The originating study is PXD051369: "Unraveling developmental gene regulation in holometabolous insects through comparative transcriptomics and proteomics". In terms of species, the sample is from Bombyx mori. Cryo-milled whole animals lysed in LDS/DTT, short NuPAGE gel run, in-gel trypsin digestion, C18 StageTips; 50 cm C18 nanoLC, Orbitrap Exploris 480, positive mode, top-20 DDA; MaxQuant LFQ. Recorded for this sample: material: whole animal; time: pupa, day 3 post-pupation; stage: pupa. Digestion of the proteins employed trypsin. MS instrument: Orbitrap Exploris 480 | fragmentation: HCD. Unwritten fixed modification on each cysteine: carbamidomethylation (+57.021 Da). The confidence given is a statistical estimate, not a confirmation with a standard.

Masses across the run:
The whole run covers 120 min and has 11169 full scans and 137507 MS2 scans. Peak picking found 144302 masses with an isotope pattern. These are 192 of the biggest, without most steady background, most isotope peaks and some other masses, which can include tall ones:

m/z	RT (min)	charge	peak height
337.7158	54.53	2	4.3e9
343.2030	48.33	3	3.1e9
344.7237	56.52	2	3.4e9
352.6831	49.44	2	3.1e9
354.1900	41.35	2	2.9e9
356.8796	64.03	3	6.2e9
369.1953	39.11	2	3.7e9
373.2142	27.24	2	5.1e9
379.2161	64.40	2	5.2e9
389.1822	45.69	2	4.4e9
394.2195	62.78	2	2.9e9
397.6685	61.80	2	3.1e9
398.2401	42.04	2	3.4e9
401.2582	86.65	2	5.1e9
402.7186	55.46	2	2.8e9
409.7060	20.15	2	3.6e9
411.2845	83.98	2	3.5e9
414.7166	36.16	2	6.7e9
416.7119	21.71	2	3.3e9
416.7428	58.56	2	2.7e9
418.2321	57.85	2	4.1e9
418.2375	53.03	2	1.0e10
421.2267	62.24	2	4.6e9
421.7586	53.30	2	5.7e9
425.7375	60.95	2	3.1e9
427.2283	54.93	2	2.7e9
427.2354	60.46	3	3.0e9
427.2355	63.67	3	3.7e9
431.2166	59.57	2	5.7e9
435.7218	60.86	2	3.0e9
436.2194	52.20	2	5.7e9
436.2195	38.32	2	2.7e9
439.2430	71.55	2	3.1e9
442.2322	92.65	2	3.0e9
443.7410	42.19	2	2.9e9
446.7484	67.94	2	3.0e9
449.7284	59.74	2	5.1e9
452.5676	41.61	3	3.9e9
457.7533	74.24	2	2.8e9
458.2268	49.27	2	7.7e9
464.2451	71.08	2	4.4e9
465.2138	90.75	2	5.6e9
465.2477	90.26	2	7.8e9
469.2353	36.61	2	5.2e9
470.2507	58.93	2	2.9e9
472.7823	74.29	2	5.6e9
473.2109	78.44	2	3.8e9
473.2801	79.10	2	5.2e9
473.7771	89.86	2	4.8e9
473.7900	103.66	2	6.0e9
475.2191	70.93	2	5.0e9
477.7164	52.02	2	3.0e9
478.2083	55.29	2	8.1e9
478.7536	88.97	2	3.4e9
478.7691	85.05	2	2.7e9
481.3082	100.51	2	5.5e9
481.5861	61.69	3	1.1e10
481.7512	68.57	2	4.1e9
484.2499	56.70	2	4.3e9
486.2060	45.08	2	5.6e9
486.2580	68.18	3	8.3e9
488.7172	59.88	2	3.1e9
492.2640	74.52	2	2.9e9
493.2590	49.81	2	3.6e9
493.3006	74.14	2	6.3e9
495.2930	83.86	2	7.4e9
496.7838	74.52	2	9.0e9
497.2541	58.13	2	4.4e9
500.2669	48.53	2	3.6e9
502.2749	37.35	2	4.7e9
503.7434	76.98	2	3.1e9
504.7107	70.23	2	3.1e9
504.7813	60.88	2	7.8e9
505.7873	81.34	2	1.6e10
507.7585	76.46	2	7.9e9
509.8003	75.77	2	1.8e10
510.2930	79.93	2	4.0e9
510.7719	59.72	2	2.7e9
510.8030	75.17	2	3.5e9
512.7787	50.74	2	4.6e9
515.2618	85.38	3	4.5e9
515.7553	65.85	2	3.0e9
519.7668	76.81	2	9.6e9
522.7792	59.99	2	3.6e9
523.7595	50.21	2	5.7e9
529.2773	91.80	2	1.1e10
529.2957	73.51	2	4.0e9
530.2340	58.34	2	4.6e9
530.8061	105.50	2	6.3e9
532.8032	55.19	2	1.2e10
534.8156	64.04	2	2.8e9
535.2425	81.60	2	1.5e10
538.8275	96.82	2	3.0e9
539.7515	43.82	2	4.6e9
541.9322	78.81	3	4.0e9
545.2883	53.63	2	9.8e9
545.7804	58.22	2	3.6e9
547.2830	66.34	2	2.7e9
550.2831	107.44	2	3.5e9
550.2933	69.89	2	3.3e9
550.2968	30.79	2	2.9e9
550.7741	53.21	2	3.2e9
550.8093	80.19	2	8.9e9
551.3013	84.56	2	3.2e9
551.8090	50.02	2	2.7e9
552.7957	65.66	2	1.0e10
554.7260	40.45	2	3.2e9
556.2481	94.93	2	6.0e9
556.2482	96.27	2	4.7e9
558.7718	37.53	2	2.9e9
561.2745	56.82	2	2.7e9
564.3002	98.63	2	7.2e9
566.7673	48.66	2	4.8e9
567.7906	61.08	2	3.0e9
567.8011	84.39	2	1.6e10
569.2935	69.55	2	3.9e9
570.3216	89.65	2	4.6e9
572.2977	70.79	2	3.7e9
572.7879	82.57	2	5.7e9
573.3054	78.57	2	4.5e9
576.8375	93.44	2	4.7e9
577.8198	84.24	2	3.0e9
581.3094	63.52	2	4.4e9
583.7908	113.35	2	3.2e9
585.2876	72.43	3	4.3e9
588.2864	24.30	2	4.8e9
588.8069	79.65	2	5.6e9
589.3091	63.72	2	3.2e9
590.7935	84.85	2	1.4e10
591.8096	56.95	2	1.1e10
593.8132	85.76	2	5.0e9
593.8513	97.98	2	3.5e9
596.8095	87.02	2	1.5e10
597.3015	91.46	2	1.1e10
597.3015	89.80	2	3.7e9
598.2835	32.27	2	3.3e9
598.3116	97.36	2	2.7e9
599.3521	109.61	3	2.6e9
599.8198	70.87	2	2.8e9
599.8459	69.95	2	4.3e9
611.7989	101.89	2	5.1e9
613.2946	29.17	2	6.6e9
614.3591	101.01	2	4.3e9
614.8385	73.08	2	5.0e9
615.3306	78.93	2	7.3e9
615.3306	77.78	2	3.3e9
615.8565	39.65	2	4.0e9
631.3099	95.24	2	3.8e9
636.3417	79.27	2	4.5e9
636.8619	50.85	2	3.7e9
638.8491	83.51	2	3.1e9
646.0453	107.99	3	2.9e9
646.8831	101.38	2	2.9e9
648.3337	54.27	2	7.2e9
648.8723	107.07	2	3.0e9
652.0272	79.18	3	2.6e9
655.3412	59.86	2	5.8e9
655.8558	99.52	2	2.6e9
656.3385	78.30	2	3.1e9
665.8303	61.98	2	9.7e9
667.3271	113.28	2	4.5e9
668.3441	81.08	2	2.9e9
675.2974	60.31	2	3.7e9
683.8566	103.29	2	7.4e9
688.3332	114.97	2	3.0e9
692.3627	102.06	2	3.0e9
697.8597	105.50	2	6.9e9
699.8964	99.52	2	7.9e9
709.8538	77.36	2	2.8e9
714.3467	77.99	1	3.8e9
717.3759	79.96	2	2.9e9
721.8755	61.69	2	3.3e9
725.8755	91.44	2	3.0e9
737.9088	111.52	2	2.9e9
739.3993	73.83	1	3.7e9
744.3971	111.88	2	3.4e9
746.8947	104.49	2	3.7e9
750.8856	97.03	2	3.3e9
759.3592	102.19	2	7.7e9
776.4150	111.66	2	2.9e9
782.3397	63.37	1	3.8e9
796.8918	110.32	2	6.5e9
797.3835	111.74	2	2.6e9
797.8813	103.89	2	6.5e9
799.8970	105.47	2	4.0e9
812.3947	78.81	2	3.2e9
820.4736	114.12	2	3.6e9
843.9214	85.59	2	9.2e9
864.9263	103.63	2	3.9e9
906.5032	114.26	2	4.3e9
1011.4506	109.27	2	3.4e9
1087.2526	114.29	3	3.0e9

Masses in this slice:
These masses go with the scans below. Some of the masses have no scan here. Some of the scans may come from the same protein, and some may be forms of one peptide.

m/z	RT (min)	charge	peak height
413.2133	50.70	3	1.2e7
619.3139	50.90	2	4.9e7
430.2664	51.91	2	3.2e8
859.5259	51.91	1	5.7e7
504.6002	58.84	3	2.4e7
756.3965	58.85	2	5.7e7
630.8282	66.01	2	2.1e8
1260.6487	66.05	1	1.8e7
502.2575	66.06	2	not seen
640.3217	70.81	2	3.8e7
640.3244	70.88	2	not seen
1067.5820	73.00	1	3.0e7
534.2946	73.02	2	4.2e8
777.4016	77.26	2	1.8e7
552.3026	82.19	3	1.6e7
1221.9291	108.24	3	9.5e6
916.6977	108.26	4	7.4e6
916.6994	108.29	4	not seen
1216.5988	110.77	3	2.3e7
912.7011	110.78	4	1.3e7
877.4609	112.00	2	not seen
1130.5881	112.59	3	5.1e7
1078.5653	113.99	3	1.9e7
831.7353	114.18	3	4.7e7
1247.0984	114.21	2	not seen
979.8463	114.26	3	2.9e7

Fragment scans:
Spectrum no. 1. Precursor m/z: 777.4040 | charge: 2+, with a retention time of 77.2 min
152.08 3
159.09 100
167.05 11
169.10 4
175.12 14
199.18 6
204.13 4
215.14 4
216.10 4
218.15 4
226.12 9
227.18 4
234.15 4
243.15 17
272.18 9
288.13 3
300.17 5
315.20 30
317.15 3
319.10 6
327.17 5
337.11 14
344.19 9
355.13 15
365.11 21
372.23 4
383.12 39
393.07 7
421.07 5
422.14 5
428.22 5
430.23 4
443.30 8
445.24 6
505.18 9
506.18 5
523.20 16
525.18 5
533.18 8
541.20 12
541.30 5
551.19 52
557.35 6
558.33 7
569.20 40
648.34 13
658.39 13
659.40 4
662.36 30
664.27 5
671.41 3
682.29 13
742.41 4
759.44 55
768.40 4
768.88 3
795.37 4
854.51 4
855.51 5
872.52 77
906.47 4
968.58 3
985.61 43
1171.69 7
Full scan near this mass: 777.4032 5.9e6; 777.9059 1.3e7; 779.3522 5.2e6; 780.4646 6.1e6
Top candidate: no peptide assigned

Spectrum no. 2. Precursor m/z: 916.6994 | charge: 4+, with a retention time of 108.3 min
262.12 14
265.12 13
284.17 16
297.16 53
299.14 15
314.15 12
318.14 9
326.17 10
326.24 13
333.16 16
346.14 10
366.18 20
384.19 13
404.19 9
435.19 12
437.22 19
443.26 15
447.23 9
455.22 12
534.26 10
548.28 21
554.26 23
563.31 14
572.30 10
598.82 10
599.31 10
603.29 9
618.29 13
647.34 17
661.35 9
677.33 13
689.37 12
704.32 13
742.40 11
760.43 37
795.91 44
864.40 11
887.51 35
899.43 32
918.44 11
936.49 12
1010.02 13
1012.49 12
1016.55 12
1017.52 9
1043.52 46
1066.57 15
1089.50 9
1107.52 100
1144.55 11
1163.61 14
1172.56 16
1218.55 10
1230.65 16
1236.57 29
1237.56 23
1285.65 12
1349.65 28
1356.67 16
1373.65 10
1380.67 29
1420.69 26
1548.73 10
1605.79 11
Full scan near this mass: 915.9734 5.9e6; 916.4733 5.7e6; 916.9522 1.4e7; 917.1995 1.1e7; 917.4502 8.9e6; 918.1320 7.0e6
Top candidate: ILVESFAPAQSAYYTAAFNAQALEPSM(+15.99)VETYHK 90%
Protein: Glutathione S-transferase omega 1 (692819, Q2F689)
Peak identities: y2 = 284.17, y3 = 447.23, y4 = 548.28, y5 = 677.33, y9 = 1107.52, y9++ = 554.26, y10 = 1236.57, y11 = 1349.65, y12 = 1420.69, y13 = 1548.73, b3 = 326.24, b7 = 760.43, y9-CH4SO = 1043.52, y9-H2O = 1089.50, y10-CH4SO = 1172.56, y10-H2O = 1218.55, y11-CH4SO = 1285.65, b7-H2O = 742.40, int. PAQ = 297.16, int. NAQ = 314.15, int. AFN = 333.16, int. PAQS = 384.19, int. AAFN = 404.19, int. PAQSAY = 618.29
Likely also present: IEPIGCFEPYPEILR (2+, m/z 916.97): y7 = 887.51, y8 = 1016.55, y9 = 1163.61, y11 = 1380.67

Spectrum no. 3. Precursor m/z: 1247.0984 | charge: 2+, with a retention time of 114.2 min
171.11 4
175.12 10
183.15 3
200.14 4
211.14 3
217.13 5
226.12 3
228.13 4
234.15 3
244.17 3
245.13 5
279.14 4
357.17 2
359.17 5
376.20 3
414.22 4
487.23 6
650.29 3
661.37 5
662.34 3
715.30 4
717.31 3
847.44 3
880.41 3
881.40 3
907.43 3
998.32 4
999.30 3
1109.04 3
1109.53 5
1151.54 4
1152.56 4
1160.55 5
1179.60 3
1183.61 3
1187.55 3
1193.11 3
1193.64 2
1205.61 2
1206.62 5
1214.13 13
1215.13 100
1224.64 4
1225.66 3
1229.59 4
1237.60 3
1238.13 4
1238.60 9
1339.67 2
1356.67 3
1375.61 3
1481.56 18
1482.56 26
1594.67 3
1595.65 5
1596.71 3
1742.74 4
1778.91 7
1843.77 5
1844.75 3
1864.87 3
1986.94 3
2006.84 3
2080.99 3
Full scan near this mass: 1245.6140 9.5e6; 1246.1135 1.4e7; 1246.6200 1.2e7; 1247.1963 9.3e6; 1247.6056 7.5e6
Top candidate: YLHGDEPGWVDYTLWPFLER 90%
Protein: Glutathione S-transferase omega 1 (692819, Q2F689)
Peak identities: y1 = 175.12, y5 = 661.37, y6 = 847.44, y9 = 1224.64, y10 = 1339.67, y14 = 1778.91, y18++ = 1109.04, b3 = 414.22, b6 = 715.30, y9-H2O = 1206.62, precursor-NH3++ = 1238.60, y18++ isotope = 1109.53

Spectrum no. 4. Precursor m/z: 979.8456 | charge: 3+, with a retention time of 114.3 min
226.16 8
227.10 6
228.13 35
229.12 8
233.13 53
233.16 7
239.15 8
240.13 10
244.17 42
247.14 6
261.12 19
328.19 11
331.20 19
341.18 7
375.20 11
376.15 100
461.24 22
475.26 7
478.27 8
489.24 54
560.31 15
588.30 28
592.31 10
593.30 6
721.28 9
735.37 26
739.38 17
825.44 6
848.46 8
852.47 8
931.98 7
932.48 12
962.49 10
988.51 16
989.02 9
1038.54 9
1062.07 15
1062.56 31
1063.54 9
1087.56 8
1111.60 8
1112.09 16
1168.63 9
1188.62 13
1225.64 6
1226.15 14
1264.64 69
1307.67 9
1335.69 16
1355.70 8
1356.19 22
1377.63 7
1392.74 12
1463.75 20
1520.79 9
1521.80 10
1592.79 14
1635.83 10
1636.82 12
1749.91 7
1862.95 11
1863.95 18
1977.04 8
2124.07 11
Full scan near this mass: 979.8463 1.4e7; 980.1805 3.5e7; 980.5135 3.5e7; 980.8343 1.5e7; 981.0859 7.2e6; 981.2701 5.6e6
Top candidate: NIPYDLVFINLDQKPEWIFNFSPK 99%
Protein: Glutathione S-transferase omega 1 (692819, Q2F689)
Peak identities: y2 = 244.17, y3 = 331.20, y4 = 478.27, y5 = 592.31, y6 = 739.38, y7 = 852.47, y8 = 1038.54, y10 = 1264.64, y11 = 1392.74, y12 = 1520.79, y13 = 1635.83, y15 = 1862.95, y15++ = 931.98, y18++ = 1111.60, y20++ = 1225.64, y22++ = 1355.70, b2 = 228.13, b8 = 962.49, y2-H2O = 226.16, y4-NH3 = 461.24, int. DLV = 328.19, int. FIN = 375.20, int. PYD = 376.15, int. IPYD = 489.24, int. PYDLV = 588.30, int. PYDLVF = 735.37, y15++ isotope = 932.48, y18++ isotope = 1112.09, y20++ isotope = 1226.15, y22++ isotope = 1356.19, y12 isotope = 1521.80, y13 isotope = 1636.82, y15 isotope = 1863.95

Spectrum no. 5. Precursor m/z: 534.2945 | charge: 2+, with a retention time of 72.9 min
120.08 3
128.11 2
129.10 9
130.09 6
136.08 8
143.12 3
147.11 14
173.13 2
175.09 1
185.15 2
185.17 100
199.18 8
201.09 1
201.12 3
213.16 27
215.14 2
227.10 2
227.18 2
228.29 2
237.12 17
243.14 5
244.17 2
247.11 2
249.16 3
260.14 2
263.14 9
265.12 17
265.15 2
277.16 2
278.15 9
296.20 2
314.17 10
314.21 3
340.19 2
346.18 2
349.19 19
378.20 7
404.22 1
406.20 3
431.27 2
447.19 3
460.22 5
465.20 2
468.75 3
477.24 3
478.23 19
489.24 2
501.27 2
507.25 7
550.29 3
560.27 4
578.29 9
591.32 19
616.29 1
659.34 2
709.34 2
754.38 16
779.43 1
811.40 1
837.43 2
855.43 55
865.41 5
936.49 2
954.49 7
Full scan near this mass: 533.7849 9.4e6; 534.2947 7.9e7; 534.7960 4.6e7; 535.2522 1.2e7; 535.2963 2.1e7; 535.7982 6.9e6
Top candidate: LVTYIEAMK 99%
Protein: Glutathione S-transferase omega 1 (692819, Q2F689)
Peak identities: y1 = 147.11, y2 = 278.15, y3 = 349.19, y4 = 478.23, y5 = 591.32, y6 = 754.38, y7 = 855.43, y8 = 954.49, b2 = 213.16, b3 = 314.21, y1-H2O = 129.10, y1-NH3 = 130.09, y2-H2O = 260.14, y8-H2O = 936.49, y8-H2O++ = 468.75, b3-H2O = 296.20, a2 = 185.17, int. VT-CO = 173.13, int. EA = 201.09, int. VT = 201.12, int. IE-CO = 215.14, int. TY-CO = 237.12, int. IE = 243.14, int. TY-H2O = 247.11, int. YI-CO = 249.16, int. TY = 265.12, int. YI = 277.16, int. IEA = 314.17, int. TYI = 378.20, int. YIE = 406.20, int. TYIE = 507.25, Y immonium = 136.08

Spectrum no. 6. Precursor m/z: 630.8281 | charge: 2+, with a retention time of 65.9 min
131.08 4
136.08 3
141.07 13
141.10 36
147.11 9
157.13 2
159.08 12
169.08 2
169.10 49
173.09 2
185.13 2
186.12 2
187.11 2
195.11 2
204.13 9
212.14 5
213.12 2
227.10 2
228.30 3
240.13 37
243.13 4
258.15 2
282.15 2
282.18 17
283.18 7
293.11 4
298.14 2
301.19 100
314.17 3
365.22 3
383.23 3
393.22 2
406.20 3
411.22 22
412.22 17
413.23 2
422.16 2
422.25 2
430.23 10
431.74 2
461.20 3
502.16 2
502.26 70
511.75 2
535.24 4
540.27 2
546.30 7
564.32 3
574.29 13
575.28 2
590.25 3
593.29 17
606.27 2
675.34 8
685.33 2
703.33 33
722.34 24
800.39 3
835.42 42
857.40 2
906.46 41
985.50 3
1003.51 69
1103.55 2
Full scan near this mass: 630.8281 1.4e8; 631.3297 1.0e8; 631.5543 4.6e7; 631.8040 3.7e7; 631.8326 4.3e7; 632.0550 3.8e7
Top candidate: GTVPALEYEPGK 99%
Protein: Glutathione S-transferase omega 1 (692819, Q2F689)
Peak identities: y1 = 147.11, y2 = 204.13, y3 = 301.19, y4 = 430.23, y5 = 593.29, y6 = 722.34, y7 = 835.42, y8 = 906.46, y9 = 1003.51, y9++ = 502.26, b2 = 159.08, b3 = 258.15, y2-H2O = 186.12, y2-NH3 = 187.11, y3-H2O = 283.18, y4-H2O = 412.22, y5-H2O = 575.28, y9-H2O = 985.50, b2-H2O = 141.07, b3-H2O = 240.13, a2 = 131.08, int. PA-CO = 141.10, int. AL-CO = 157.13, int. PA = 169.10, int. AL = 185.13, int. EP = 227.10, int. LE = 243.13, int. PAL = 282.18, int. EY = 293.11, int. ALE = 314.17, int. LEY = 406.20, int. PALE = 411.22, int. EYE = 422.16, int. LEYE = 535.24, int. PALEY = 574.29, int. PALEYE = 703.33, Y immonium = 136.08

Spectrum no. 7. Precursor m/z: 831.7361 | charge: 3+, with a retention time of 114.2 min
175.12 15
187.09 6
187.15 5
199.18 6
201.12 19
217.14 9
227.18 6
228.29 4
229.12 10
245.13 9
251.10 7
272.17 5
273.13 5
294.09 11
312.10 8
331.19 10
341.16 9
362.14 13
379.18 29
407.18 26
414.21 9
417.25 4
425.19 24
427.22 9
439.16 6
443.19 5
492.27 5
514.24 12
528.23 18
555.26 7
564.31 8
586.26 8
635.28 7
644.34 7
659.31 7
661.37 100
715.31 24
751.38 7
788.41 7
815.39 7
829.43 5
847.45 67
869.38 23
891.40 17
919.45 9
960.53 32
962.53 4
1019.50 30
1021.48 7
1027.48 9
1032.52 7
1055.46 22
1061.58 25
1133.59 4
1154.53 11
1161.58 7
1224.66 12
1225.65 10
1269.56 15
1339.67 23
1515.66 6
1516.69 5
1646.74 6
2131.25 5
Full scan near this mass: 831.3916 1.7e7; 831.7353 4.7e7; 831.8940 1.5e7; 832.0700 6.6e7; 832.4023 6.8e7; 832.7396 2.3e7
Same neutral mass as scan 3, in a different charge state and at about the same time. Shared peaks include scan 3's b3, b6, y1, y5, y6 and y10.
Top candidate: YLHGDEPGWVDYTLWPFLER 99%
Protein: Glutathione S-transferase omega 1 (692819, Q2F689)
Peak identities: y1 = 175.12, y3 = 417.25, y5 = 661.37, y5++ = 331.19, y6 = 847.45, y7 = 960.53, y8 = 1061.58, y10 = 1339.67, b3 = 414.21, b5 = 586.26, b6 = 715.31, b8 = 869.38, b9 = 1055.46, b9++ = 528.23, b10 = 1154.53, b11 = 1269.56, b11++ = 635.28, b14 = 1646.74, y5-NH3 = 644.34, y6-H2O = 829.43, b13-H2O = 1515.66, int. PF-CO = 217.14, int. PF = 245.13, int. PGW = 341.16, int. HGDE = 439.16, int. PGWVD = 555.26

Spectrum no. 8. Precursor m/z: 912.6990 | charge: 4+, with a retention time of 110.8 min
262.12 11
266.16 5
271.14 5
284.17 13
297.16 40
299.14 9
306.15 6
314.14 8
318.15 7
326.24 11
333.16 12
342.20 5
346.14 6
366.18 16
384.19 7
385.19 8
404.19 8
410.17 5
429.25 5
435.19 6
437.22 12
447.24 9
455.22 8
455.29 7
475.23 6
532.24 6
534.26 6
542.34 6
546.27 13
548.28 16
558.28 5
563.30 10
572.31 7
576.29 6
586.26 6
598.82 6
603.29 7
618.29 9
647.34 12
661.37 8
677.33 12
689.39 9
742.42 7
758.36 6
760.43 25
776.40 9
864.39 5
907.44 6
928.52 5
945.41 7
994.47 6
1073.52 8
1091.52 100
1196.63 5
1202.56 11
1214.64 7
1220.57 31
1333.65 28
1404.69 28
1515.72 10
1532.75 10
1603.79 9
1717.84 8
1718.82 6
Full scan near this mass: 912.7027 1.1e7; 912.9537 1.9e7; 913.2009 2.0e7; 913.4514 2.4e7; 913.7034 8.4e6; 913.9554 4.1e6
Against scan 2, the neutral mass is about 16.00 Da lighter. The peaks in common include scan 2's b3, b7, y2, y3, y4 and y5. Shifted by that mass, divided by the ion's charge: scan 2's y9 to 1091.52, y9++ to 546.27, y10 to 1220.57, y11 to 1333.65, y12 to 1404.69.
Top candidate: ILVESFAPAQSAYYTAAFNAQALEPSMVETYHK 99%
Protein: Glutathione S-transferase omega 1 (692819, Q2F689)
Peak identities: y2 = 284.17, y3 = 447.24, y4 = 548.28, y5 = 677.33, y6 = 776.40, y7 = 907.44, y8 = 994.47, y9 = 1091.52, y9++ = 546.27, y10 = 1220.57, y11 = 1333.65, y12 = 1404.69, y13 = 1532.75, y14 = 1603.79, y15 = 1717.84, b3 = 326.24, b4 = 455.29, b6 = 689.39, b7 = 760.43, b9 = 928.52, b12 = 1214.64, y2-H2O = 266.16, y9-H2O = 1073.52, y10-H2O = 1202.56, y13-NH3 = 1515.72, y13-NH3++ = 758.36, b7-H2O = 742.42, b12-H2O = 1196.63, int. FN = 262.12, int. AQA = 271.14, int. PAQ = 297.16, int. SFA = 306.15, int. AFN = 333.16, int. LVE = 342.20, int. PAQS = 384.19, int. NAQA = 385.19, int. AAFN = 404.19, int. ESFA = 435.19, int. PAQSA = 455.22, int. PAQSAY = 618.29

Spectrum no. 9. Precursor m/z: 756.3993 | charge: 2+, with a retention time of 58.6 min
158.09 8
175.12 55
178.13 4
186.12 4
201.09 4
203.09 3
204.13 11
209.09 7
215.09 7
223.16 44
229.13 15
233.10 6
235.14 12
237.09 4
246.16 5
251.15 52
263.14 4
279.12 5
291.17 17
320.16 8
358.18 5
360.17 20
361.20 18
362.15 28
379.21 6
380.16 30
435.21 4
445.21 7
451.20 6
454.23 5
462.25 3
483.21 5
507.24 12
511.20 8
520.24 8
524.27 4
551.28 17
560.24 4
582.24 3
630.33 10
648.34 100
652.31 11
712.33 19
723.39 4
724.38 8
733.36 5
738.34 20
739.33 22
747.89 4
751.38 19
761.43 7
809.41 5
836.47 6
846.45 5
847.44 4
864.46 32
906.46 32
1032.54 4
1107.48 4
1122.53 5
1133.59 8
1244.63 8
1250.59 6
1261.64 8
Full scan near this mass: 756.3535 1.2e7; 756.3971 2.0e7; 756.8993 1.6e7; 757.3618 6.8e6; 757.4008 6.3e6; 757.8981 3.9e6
Top candidate: HLQTGDVLPPYSGK 99%
Protein: Glutathione S-transferase omega 1 (692819, Q2F689)
Peak identities: y2 = 204.13, y3 = 291.17, y4 = 454.23, y5 = 551.28, y6 = 648.34, y7 = 761.43, y10 = 1032.54, y11 = 1133.59, y12 = 1261.64, b2 = 251.15, b3 = 379.21, b6 = 652.31, b7 = 751.38, b8 = 864.46, y2-H2O = 186.12, y6-H2O = 630.33, y12-NH3 = 1244.63, b3-H2O = 361.20, b7-H2O = 733.36, b8-H2O = 846.45, b8-NH3 = 847.44, a2 = 223.16, a8 = 836.47, precursor-NH3++ = 747.89, int. PPY = 358.18, int. PPYS = 445.21
Likely also present: VYGASEPPSYDLSK (2+, m/z 756.87): b2 = 263.14, b3 = 320.16, y4 = 462.25, y7 = 809.41, y8 = 906.46, y10 = 1122.53, y12 = 1250.59

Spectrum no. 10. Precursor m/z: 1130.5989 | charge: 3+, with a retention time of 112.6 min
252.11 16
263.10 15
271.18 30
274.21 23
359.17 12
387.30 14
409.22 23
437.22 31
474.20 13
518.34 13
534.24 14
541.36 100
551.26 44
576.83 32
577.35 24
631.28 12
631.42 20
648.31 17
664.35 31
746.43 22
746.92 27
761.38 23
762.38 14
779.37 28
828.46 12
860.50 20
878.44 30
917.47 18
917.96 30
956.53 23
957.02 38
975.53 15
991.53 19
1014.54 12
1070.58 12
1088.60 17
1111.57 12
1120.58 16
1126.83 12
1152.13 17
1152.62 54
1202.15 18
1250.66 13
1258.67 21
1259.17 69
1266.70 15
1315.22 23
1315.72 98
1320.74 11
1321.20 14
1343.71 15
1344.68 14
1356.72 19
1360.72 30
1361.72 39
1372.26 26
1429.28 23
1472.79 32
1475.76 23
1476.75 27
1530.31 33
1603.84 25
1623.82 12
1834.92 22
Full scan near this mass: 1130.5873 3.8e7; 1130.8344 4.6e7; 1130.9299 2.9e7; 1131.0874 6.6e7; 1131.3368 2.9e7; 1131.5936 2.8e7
Top candidate: ALFDSNIINVYLDEKYPEIPLQASDPLRR 90%
Protein: Glutathione S-transferase omega 1 (692819, Q2F689)
Peak identities: y4 = 541.36, y4++ = 271.18, y10++ = 576.83, y13++ = 746.43, y16++ = 956.53, y18++ = 1070.58, y19++ = 1152.13, y21++ = 1258.67, y22++ = 1315.22, b6 = 648.31, b7 = 761.38, b11 = 1250.66, b27++ = 1530.31, b6-NH3 = 631.28, y16++ isotope = 957.02

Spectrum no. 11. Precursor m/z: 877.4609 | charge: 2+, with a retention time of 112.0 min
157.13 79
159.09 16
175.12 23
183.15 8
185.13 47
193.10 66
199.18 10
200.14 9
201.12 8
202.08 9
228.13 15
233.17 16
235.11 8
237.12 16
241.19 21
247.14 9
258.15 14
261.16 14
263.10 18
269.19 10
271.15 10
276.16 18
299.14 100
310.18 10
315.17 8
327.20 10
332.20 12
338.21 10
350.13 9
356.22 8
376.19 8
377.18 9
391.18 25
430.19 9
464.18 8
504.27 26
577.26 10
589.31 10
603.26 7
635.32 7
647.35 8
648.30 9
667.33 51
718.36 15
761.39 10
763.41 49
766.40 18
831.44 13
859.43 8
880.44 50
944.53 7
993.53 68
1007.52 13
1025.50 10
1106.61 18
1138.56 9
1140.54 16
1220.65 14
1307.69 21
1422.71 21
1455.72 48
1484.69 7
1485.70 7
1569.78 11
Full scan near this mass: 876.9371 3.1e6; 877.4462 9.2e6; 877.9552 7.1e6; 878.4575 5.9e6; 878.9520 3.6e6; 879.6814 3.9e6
Top candidate: ALFDSNIINVYLDEK 90%
Protein: Glutathione S-transferase omega 1 (692819, Q2F689)
Peak identities: y2 = 276.16, y3 = 391.18, y4 = 504.27, y5 = 667.33, y6 = 766.40, y7 = 880.44, y8 = 993.53, y9 = 1106.61, y10 = 1220.65, y11 = 1307.69, y12 = 1422.71, y13 = 1569.78, b2 = 185.13, b3 = 332.20, b6 = 648.30, b7 = 761.39, y2-H2O = 258.15, a2 = 157.13, int. NI-CO = 200.14, int. SN = 202.08, int. NI = 228.13, int. LF-CO = 233.17, int. FD-CO = 235.11, int. LF = 261.16, int. FD = 263.10, int. SNI = 315.17, int. INV = 327.20, int. FDS = 350.13, int. LFD = 376.19, int. NVY = 377.18, int. DSNI = 430.19, int. FDSN = 464.18

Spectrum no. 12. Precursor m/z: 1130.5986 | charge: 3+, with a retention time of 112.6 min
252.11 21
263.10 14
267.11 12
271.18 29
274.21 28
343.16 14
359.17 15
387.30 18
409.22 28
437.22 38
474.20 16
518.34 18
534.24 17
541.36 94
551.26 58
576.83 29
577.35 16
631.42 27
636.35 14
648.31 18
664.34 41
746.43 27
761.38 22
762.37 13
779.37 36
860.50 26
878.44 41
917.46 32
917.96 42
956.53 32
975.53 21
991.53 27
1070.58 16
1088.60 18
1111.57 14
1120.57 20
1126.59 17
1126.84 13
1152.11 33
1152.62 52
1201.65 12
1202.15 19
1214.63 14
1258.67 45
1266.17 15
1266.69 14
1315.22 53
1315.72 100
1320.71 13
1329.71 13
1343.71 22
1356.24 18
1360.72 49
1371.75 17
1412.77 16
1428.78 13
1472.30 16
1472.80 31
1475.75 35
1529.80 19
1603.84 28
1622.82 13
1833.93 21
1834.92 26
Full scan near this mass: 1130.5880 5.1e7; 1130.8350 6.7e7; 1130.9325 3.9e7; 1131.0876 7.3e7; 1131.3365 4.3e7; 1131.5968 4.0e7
Same precursor as scan 10 and at about the same time. Shared peaks include scan 10's y4++, y10++, y13++, y16++, y18++, y19++, y21++ and y22++.
Top candidate: ALFDSNIINVYLDEKYPEIPLQASDPLRR 90%
Protein: Glutathione S-transferase omega 1 (692819, Q2F689)
Peak identities: y4 = 541.36, y4++ = 271.18, y10++ = 576.83, y13++ = 746.43, y16++ = 956.53, y18++ = 1070.58, y19++ = 1152.11, y20++ = 1201.65, y21++ = 1258.67, y22++ = 1315.22, y23++ = 1371.75, y24++ = 1428.78, y25++ = 1472.30, y26++ = 1529.80, b6 = 648.31, b7 = 761.38, y19++ isotope = 1152.62, y20++ isotope = 1202.15, y22++ isotope = 1315.72, y25++ isotope = 1472.80

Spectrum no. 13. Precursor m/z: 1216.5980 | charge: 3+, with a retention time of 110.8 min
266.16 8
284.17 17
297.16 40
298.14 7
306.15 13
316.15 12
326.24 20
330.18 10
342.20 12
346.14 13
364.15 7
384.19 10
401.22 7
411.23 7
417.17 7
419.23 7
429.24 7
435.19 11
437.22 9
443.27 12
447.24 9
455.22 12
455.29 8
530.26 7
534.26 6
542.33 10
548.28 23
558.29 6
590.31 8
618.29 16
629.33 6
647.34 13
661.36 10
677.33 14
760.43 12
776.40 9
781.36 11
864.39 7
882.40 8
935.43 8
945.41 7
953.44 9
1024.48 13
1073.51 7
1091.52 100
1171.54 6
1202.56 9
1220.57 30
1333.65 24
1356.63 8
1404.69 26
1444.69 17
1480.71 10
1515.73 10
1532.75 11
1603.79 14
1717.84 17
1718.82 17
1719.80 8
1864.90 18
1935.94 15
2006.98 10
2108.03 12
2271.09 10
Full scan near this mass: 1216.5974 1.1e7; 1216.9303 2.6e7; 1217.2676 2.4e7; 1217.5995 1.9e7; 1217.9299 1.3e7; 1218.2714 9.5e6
Same neutral mass as scan 8, at another charge and at about the same time. Recurring here: that scan's y6, y9, y10, y11, y12, y13, y14 and y15.
Top candidate: ILVESFAPAQSAYYTAAFNAQALEPSMVETYHK 99%
Protein: Glutathione S-transferase omega 1 (692819, Q2F689)
Peak identities: y2 = 284.17, y3 = 447.24, y4 = 548.28, y5 = 677.33, y6 = 776.40, y9 = 1091.52, y10 = 1220.57, y11 = 1333.65, y12 = 1404.69, y13 = 1532.75, y14 = 1603.79, y15 = 1717.84, y16 = 1864.90, y17 = 1935.94, y18 = 2006.98, y19 = 2108.03, y20 = 2271.09, y26++ = 1444.69, b3 = 326.24, b4 = 455.29, b7 = 760.43, y2-H2O = 266.16, y9-H2O = 1073.51, y10-H2O = 1202.56, y13-NH3 = 1515.73, int. PAQ = 297.16, int. VES-H2O = 298.14, int. SFA = 306.15, int. VES = 316.15, int. LVE = 342.20, int. ESF-H2O = 346.14, int. ESF = 364.15, int. PAQS = 384.19, int. ALEP = 411.23, int. LVES = 429.24, int. ESFA = 435.19, int. PAQSA = 455.22, int. PAQSAY = 618.29

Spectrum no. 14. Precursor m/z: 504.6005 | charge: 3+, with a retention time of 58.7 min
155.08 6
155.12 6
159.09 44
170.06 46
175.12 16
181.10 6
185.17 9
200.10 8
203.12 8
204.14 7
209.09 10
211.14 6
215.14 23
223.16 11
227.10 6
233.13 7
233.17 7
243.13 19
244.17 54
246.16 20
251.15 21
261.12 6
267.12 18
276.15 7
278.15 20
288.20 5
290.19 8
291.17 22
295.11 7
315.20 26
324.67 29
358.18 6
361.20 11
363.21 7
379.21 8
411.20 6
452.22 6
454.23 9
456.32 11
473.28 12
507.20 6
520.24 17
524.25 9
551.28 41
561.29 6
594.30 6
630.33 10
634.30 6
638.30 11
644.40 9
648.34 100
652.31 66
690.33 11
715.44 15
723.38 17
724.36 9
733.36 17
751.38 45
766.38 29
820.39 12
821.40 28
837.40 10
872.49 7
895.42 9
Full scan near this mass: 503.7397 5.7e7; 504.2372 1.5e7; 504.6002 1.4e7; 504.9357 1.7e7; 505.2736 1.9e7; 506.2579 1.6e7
The same neutral mass as scan 9, in a different charge state and at about the same time. Recurring here: that scan's b3, b6, b7, y2, y3, y4, y5 and y6.
Top candidate: HLQTGDVLPPYSGK 99%
Protein: Glutathione S-transferase omega 1 (692819, Q2F689)
Peak identities: y2 = 204.14, y3 = 291.17, y4 = 454.23, y5 = 551.28, y5++ = 276.15, y6 = 648.34, y6++ = 324.67, b2 = 251.15, b3 = 379.21, b6 = 652.31, b7 = 751.38, y6-H2O = 630.33, b3-H2O = 361.20, b6-H2O = 634.30, b7-H2O = 733.36, a2 = 223.16, a7 = 723.38, int. LP = 211.14, int. PY-CO = 233.13, int. PY = 261.12, int. PPY = 358.18

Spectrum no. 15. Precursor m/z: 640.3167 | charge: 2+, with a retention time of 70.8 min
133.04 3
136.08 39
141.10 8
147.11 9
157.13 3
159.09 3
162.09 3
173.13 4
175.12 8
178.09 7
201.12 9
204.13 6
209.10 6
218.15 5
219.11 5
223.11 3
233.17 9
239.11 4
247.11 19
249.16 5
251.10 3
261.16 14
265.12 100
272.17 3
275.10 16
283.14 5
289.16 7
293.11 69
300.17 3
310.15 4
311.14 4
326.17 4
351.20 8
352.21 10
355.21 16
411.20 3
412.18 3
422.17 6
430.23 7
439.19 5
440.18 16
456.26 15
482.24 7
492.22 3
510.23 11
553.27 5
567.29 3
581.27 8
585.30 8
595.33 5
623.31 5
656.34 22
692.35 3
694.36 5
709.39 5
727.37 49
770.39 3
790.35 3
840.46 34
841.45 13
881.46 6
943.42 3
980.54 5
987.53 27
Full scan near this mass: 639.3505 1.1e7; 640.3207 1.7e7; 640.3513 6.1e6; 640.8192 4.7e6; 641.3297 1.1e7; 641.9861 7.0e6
Top candidate: (+42.01)-SYFLAAETHAK 85%
Protein: Glutathione S-transferase omega 1 (692819, Q2F689)
Peak identities: y1 = 147.11, y2 = 218.15, y3 = 355.21, y4 = 456.26, y5 = 585.30, y6 = 656.34, y7 = 727.37, y8 = 840.46, y9 = 987.53, b2 = 293.11, b3 = 440.18, y2-NH3 = 201.12, y5-H2O = 567.29, b2-H2O = 275.10, b3-H2O = 422.17, a2 = 265.12, a3 = 412.18, int. HA = 209.10, int. FL-CO = 233.17, int. TH = 239.11, int. FL = 261.16, int. YF-CO = 283.14, int. YF = 311.14, int. AETH = 439.19, Y immonium = 136.08

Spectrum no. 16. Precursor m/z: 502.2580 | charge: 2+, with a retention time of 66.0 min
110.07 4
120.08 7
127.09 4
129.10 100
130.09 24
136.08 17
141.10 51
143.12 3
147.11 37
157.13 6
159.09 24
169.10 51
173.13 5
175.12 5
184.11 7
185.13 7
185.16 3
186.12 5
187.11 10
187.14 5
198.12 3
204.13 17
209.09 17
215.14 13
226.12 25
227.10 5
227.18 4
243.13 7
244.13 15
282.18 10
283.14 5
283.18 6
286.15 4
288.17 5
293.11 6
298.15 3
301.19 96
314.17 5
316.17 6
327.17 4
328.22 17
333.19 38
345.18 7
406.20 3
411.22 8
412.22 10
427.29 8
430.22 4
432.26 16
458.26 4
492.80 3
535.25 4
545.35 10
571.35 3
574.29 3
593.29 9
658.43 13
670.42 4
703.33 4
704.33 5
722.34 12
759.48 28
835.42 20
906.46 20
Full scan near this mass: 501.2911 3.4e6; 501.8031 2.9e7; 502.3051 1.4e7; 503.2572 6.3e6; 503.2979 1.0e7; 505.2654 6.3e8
Compared with scan 6, the neutral mass is about 257.14 Da lighter. The peaks in common include that scan's y1, y2, y3, y5, y6, y7 and y8.
Top candidate: PALEYEPGK 99%
Protein: Glutathione S-transferase omega 1 (692819, Q2F689)
Peak identities: y1 = 147.11, y2 = 204.13, y3 = 301.19, y5 = 593.29, y6 = 722.34, y7 = 835.42, y8 = 906.46, b2 = 169.10, b3 = 282.18, b4 = 411.22, b5 = 574.29, b6 = 703.33, y1-H2O = 129.10, y1-NH3 = 130.09, y2-H2O = 186.12, y2-NH3 = 187.11, y3-H2O = 283.18, y4-H2O = 412.22, y6-H2O = 704.33, a2 = 141.10, int. AL-CO = 157.13, int. AL = 185.13, int. LE-CO = 215.14, int. LE = 243.13, int. EY = 293.11, int. ALE = 314.17, int. LEY = 406.20, Y immonium = 136.08

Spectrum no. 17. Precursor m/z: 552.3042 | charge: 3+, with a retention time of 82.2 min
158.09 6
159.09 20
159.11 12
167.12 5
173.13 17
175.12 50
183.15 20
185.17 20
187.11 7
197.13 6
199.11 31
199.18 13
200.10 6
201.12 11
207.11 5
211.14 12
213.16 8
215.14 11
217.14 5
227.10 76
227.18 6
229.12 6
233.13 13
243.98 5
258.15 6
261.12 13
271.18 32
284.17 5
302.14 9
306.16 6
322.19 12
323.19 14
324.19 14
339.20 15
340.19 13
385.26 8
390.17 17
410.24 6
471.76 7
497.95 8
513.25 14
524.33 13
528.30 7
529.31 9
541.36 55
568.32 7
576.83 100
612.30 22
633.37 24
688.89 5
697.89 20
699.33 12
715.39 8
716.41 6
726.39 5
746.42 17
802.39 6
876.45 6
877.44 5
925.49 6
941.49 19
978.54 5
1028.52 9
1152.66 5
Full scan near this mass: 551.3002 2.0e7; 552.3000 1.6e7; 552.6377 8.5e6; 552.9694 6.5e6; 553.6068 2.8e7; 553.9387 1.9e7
Compared with scan 12, the neutral mass is about 1734.88 Da lighter. Recurring here: that scan's y4, y4++, y10++ and y13++.
Top candidate: YPEIPLQASDPLRR 99%
Protein: Glutathione S-transferase omega 1 (692819, Q2F689)
Peak identities: y1 = 175.12, y4 = 541.36, y4++ = 271.18, y8++ = 471.76, y9++ = 528.30, y10 = 1152.66, y10++ = 576.83, y11++ = 633.37, y12++ = 697.89, y13++ = 746.42, y13+++ = 497.95, b2 = 261.12, b3 = 390.17, y1-NH3 = 158.09, y4-NH3 = 524.33, y6-NH3 = 726.39, y8-NH3 = 925.49, y10-NH3++ = 568.32, y12-H2O++ = 688.89, a2 = 233.13, int. IP-CO = 183.15, int. PE-CO = 199.11, int. QA = 200.10, int. IP = 211.14, int. PE = 227.10, int. PLQ = 339.20, int. PEI = 340.19, int. PLQA = 410.24, int. PLQASD = 612.30

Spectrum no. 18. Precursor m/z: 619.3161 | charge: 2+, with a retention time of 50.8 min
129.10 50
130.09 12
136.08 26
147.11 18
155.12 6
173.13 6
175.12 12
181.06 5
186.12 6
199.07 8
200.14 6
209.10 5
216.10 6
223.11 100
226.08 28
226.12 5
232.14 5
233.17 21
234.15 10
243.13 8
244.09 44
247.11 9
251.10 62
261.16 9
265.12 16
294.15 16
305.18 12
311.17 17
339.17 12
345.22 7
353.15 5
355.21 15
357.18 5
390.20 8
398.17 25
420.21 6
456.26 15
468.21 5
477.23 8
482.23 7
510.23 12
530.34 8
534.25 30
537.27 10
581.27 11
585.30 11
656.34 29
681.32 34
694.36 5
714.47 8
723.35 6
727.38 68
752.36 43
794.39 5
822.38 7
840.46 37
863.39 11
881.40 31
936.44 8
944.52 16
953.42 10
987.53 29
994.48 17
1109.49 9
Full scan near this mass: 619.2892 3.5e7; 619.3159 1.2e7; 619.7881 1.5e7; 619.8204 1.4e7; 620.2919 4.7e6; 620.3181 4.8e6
Compared with scan 15, this peptide measures about 42.00 Da lighter. Shared peaks include that scan's y1, y3, y4, y5, y6, y7, y8 and y9. Shifted by that mass: that scan's b3 to 398.17.
Top candidate: SYFLAAETHAK 99%
Protein: Glutathione S-transferase omega 1 (692819, Q2F689)
Peak identities: y1 = 147.11, y3 = 355.21, y4 = 456.26, y5 = 585.30, y6 = 656.34, y7 = 727.38, y8 = 840.46, y9 = 987.53, b2 = 251.10, b3 = 398.17, y1-H2O = 129.10, y1-NH3 = 130.09, y2-H2O = 200.14, a2 = 223.11, int. HA = 209.10, int. FL-CO = 233.17, int. FL = 261.16, Y immonium = 136.08
Likely also present: ENIEAFGGDASK (2+, m/z 619.29): y2 = 234.15, b2 = 244.09, y3 = 305.18, b3 = 357.18, y4 = 420.21, y5 = 477.23, y6 = 534.25, y7 = 681.32, y8 = 752.36, y9 = 881.40, y10 = 994.48

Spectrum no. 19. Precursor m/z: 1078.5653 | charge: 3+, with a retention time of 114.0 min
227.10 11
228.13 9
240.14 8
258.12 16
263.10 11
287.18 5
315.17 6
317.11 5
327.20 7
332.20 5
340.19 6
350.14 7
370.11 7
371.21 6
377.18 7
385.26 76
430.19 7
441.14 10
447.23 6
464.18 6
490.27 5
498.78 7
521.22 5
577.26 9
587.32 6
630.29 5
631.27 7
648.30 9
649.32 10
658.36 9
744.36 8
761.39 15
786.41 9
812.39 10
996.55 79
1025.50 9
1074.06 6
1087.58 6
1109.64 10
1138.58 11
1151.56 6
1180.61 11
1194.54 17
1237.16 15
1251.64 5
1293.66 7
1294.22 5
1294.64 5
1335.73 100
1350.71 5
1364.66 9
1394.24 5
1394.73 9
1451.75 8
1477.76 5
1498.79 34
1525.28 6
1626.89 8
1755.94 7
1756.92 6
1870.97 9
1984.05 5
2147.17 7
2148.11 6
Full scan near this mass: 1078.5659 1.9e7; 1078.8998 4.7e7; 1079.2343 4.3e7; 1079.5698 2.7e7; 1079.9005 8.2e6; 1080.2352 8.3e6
Compared with scan 12, this peptide measures about 156.10 Da lighter. Shared peaks include scan 12's b6 and b7. Moved by the same mass, divided by the ion's charge: that scan's y4 to 385.26 (y3 here), y10++ to 498.78 (y9++ here), y19++ to 1074.06 (y18++ here), y21++ to 1180.61 (y20++ here), y22++ to 1237.16 (y21++ here).
Top candidate: ALFDSNIINVYLDEKYPEIPLQASDPLR 99%
Protein: Glutathione S-transferase omega 1 (692819, Q2F689)
Peak identities: y3 = 385.26, y5 = 587.32, y6 = 658.36, y7 = 786.41, y9 = 996.55, y9++ = 498.78, y10 = 1109.64, y12 = 1335.73, y13 = 1498.79, y14 = 1626.89, y15 = 1755.94, y16 = 1870.97, y17 = 1984.05, y18++ = 1074.06, y20++ = 1180.61, y21++ = 1237.16, y23++ = 1350.71, y24++ = 1394.24, y25++ = 1451.75, y26++ = 1525.28, b3 = 332.20, b4 = 447.23, b6 = 648.30, b7 = 761.39, b10 = 1087.58, b6-H2O = 630.29, b6-NH3 = 631.27, b7-NH3 = 744.36, int. PE = 227.10, int. NI = 228.13, int. FD = 263.10, int. SNI = 315.17, int. DSN = 317.11, int. INV = 327.20, int. PEI = 340.19, int. FDS = 350.14, int. NVY = 377.18, int. DSNI = 430.19, int. FDSN = 464.18, int. YLDE = 521.22, y24++ isotope = 1394.73

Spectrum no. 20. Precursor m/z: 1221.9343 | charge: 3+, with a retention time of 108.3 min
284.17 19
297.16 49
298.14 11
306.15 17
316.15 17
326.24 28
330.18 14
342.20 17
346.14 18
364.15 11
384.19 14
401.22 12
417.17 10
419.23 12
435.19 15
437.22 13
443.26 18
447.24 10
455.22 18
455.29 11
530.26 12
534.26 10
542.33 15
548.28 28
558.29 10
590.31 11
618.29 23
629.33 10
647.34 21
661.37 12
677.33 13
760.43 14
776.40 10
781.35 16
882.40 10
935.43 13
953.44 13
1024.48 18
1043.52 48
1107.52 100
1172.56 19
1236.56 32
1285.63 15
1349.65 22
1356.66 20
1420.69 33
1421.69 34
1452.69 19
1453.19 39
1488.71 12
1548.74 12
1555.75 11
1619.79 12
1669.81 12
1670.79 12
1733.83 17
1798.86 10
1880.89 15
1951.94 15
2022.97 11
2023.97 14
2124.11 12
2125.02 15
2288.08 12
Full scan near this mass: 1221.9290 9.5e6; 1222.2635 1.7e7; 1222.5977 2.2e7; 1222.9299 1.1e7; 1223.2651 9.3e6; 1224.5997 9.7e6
Same neutral mass as scan 2, at another charge and at about the same time. Shared peaks include that scan's y3, y4, y5, y9, y10, y11, y12 and y13.
Top candidate: ILVESFAPAQSAYYTAAFNAQALEPSM(+15.99)VETYHK 99%
Protein: Glutathione S-transferase omega 1 (692819, Q2F689)
Peak identities: y2 = 284.17, y3 = 447.24, y4 = 548.28, y5 = 677.33, y6 = 776.40, y9 = 1107.52, y10 = 1236.56, y11 = 1349.65, y12 = 1420.69, y13 = 1548.74, y14 = 1619.79, y15 = 1733.83, y16 = 1880.89, y17 = 1951.94, y18 = 2022.97, y26++ = 1452.69, b3 = 326.24, b4 = 455.29, b5 = 542.33, b7 = 760.43, y9-CH4SO = 1043.52, int. PAQ = 297.16, int. SFA = 306.15, int. VES = 316.15, int. LVE = 342.20, int. ESF-H2O = 346.14, int. ESF = 364.15, int. PAQS = 384.19, int. PAQSA = 455.22, int. PAQSAY = 618.29, y12 isotope = 1421.69, y26++ isotope = 1453.19, y18 isotope = 2023.97

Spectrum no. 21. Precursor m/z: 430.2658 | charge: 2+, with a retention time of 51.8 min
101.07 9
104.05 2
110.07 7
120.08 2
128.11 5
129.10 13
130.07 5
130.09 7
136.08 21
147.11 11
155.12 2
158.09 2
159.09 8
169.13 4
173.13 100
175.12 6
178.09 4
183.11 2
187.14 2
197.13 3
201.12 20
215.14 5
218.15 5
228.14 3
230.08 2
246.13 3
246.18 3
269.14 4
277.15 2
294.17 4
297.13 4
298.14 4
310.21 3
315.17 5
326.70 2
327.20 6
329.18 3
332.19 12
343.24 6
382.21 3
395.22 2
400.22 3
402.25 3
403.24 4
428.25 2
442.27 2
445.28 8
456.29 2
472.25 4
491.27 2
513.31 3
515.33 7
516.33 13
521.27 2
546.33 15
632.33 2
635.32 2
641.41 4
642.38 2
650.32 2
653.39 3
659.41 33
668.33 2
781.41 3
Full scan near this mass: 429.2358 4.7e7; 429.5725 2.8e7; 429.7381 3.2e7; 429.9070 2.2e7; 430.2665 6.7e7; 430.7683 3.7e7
Top candidate: TVLTLNAK 99%
Protein: Glutathione S-transferase omega 1 (692819, Q2F689)
Peak identities: y1 = 147.11, y2 = 218.15, y3 = 332.19, y4 = 445.28, y5 = 546.33, y6 = 659.41, b2 = 201.12, b6 = 642.38, y1-H2O = 129.10, y1-NH3 = 130.09, y3-NH3 = 315.17, y4-NH3 = 428.25, y6-H2O = 641.41, b2-H2O = 183.11, a2 = 173.13, int. LT-CO = 187.14, int. LT-H2O = 197.13, int. LT = 215.14, int. LN = 228.14, int. TLN = 329.18, int. TLNA = 400.22, int. LTLN = 442.27
Likely also present: RHTWSLYPVK (3+, m/z 429.57): y2 = 246.18, b2 = 294.17, y3 = 343.24, b3 = 395.22, b5 = 668.33, b6 = 781.41

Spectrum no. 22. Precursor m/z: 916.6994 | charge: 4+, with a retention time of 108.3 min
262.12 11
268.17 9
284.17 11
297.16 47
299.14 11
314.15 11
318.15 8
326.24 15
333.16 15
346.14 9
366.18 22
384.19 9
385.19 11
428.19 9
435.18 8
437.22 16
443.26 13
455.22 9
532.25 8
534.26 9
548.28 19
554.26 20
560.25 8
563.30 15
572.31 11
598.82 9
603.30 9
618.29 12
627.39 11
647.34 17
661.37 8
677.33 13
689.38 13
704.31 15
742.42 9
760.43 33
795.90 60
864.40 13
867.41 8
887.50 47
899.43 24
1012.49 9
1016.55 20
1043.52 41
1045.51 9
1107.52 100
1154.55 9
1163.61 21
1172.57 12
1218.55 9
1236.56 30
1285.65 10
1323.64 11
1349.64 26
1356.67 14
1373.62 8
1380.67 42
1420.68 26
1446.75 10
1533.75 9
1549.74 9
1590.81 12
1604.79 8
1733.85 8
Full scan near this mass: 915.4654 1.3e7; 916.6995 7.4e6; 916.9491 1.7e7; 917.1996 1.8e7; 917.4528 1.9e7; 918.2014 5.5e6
Same precursor as scan 2 and at about the same time. Recurring here: that scan's y2, y4, y5, y9, y9++, y10, y11 and y12.
Top candidate: ILVESFAPAQSAYYTAAFNAQALEPSM(+15.99)VETYHK 90%
Protein: Glutathione S-transferase omega 1 (692819, Q2F689)
Peak identities: y2 = 284.17, y4 = 548.28, y5 = 677.33, y9 = 1107.52, y9++ = 554.26, y10 = 1236.56, y11 = 1349.64, y12 = 1420.68, y15++ = 867.41, b3 = 326.24, b6 = 689.38, b7 = 760.43, y9-CH4SO = 1043.52, y10-CH4SO = 1172.57, y10-H2O = 1218.55, y11-CH4SO = 1285.65, int. PAQ = 297.16, int. NAQ = 314.15, int. AFN = 333.16, int. PAQS = 384.19, int. NAQA = 385.19, int. PAQSAY = 618.29
Likely also present: IEPIGCFEPYPEILR (2+, m/z 916.97): y7 = 887.50, y8 = 1016.55, y9 = 1163.61, y10 = 1323.64, y11 = 1380.67

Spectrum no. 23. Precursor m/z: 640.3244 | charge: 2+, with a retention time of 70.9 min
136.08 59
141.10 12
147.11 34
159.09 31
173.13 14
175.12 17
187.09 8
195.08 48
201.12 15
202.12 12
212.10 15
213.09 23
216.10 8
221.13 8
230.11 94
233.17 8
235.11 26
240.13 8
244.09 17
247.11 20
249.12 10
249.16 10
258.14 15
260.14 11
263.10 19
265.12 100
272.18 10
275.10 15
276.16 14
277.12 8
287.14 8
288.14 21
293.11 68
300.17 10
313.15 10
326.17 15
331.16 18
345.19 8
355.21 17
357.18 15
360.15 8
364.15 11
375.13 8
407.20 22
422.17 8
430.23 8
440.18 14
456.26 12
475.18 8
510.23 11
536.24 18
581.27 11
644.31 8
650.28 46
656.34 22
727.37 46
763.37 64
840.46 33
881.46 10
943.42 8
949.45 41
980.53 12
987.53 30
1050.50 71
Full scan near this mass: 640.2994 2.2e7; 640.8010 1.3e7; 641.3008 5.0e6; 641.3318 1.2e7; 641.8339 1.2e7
The same precursor as scan 15 and at about the same time. Shared peaks include scan 15's b3, y1, y3, y4, y6, y7, y8 and y9.
Top candidate: (+42.01)-SYFLAAETHAK 60%
Protein: Glutathione S-transferase omega 1 (692819, Q2F689), if the peptide is right
Peak identities: y1 = 147.11, y3 = 355.21, y4 = 456.26, y6 = 656.34, y7 = 727.37, y8 = 840.46, y9 = 987.53, b2 = 293.11, b3 = 440.18, y2-NH3 = 201.12, b2-H2O = 275.10, b3-H2O = 422.17, a2 = 265.12, Y immonium = 136.08

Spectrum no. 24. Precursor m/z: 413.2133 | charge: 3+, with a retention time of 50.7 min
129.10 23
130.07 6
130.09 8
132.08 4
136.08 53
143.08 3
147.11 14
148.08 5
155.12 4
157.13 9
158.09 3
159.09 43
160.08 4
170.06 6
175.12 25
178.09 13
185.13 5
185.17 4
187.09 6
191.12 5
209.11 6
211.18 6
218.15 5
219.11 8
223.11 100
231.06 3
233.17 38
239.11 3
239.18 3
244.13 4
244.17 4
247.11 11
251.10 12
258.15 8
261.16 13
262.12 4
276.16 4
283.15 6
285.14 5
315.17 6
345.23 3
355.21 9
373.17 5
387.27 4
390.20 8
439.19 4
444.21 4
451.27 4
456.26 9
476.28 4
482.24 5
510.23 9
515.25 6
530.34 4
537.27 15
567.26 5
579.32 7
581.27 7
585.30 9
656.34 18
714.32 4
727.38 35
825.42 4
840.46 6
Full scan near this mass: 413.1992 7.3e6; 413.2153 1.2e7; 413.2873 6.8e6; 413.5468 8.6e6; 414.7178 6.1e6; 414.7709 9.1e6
The same neutral mass as scan 18, at another charge and at about the same time. Recurring here: that scan's b2, y1, y3, y4, y5, y6, y7 and y8.
Top candidate: SYFLAAETHAK 99%
Protein: Glutathione S-transferase omega 1 (692819, Q2F689)
Peak identities: y1 = 147.11, y2 = 218.15, y3 = 355.21, y4 = 456.26, y5 = 585.30, y6 = 656.34, y7 = 727.38, y8 = 840.46, b2 = 251.10, y1-H2O = 129.10, y1-NH3 = 130.09, a2 = 223.11, int. AA = 143.08, int. LA-CO = 157.13, int. LA = 185.13, int. HA = 209.11, int. FL-CO = 233.17, int. TH = 239.11, int. FL = 261.16, int. AAET = 373.17, int. AETH = 439.19, Y immonium = 136.08

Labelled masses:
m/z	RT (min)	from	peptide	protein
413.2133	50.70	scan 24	SYFLAAETHAK	Glutathione S-transferase omega 1 (Q2F689)
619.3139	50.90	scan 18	SYFLAAETHAK	Glutathione S-transferase omega 1 (Q2F689)
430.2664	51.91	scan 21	TVLTLNAK	Glutathione S-transferase omega 1 (Q2F689)
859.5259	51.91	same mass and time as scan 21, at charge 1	TVLTLNAK	Glutathione S-transferase omega 1 (Q2F689)
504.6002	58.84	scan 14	HLQTGDVLPPYSGK	Glutathione S-transferase omega 1 (Q2F689)
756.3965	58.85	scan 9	HLQTGDVLPPYSGK	Glutathione S-transferase omega 1 (Q2F689)
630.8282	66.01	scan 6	GTVPALEYEPGK	Glutathione S-transferase omega 1 (Q2F689)
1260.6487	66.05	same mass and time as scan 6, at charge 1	GTVPALEYEPGK	Glutathione S-transferase omega 1 (Q2F689)
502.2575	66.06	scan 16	PALEYEPGK	Glutathione S-transferase omega 1 (Q2F689)
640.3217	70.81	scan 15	(+42.01)-SYFLAAETHAK	Glutathione S-transferase omega 1 (Q2F689)
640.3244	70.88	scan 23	(+42.01)-SYFLAAETHAK (uncertain)	Glutathione S-transferase omega 1 (Q2F689), if the peptide is right
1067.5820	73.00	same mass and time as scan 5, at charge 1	LVTYIEAMK	Glutathione S-transferase omega 1 (Q2F689)
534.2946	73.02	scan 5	LVTYIEAMK	Glutathione S-transferase omega 1 (Q2F689)
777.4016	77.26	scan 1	unknown	-
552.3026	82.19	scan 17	YPEIPLQASDPLRR	Glutathione S-transferase omega 1 (Q2F689)
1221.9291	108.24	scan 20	ILVESFAPAQSAYYTAAFNAQALEPSM(+15.99)VETYHK	Glutathione S-transferase omega 1 (Q2F689)
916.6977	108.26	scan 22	ILVESFAPAQSAYYTAAFNAQALEPSM(+15.99)VETYHK	Glutathione S-transferase omega 1 (Q2F689)
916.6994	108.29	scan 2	ILVESFAPAQSAYYTAAFNAQALEPSM(+15.99)VETYHK	Glutathione S-transferase omega 1 (Q2F689)
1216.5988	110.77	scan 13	ILVESFAPAQSAYYTAAFNAQALEPSMVETYHK	Glutathione S-transferase omega 1 (Q2F689)
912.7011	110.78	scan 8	ILVESFAPAQSAYYTAAFNAQALEPSMVETYHK	Glutathione S-transferase omega 1 (Q2F689)
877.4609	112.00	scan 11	ALFDSNIINVYLDEK	Glutathione S-transferase omega 1 (Q2F689)
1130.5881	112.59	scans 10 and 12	ALFDSNIINVYLDEKYPEIPLQASDPLRR	Glutathione S-transferase omega 1 (Q2F689)
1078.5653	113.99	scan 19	ALFDSNIINVYLDEKYPEIPLQASDPLR	Glutathione S-transferase omega 1 (Q2F689)
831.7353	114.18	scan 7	YLHGDEPGWVDYTLWPFLER	Glutathione S-transferase omega 1 (Q2F689)
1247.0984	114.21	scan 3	YLHGDEPGWVDYTLWPFLER	Glutathione S-transferase omega 1 (Q2F689)
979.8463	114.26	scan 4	NIPYDLVFINLDQKPEWIFNFSPK	Glutathione S-transferase omega 1 (Q2F689)

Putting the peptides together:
- Scans 2, 3, 4, 5, 6, 7, 8, 9, 10, 11, 12, 13, 14, 15, 16, 17, 18, 19, 20, 21, 22 and 24: 13 peptides of Glutathione S-transferase omega 1 (692819, Q2F689). These scans cover residues 5-18, 33-105, 110-142, 158-177, 199-207 and 214-224 of its 254 residues. Scan 23 may belong here too.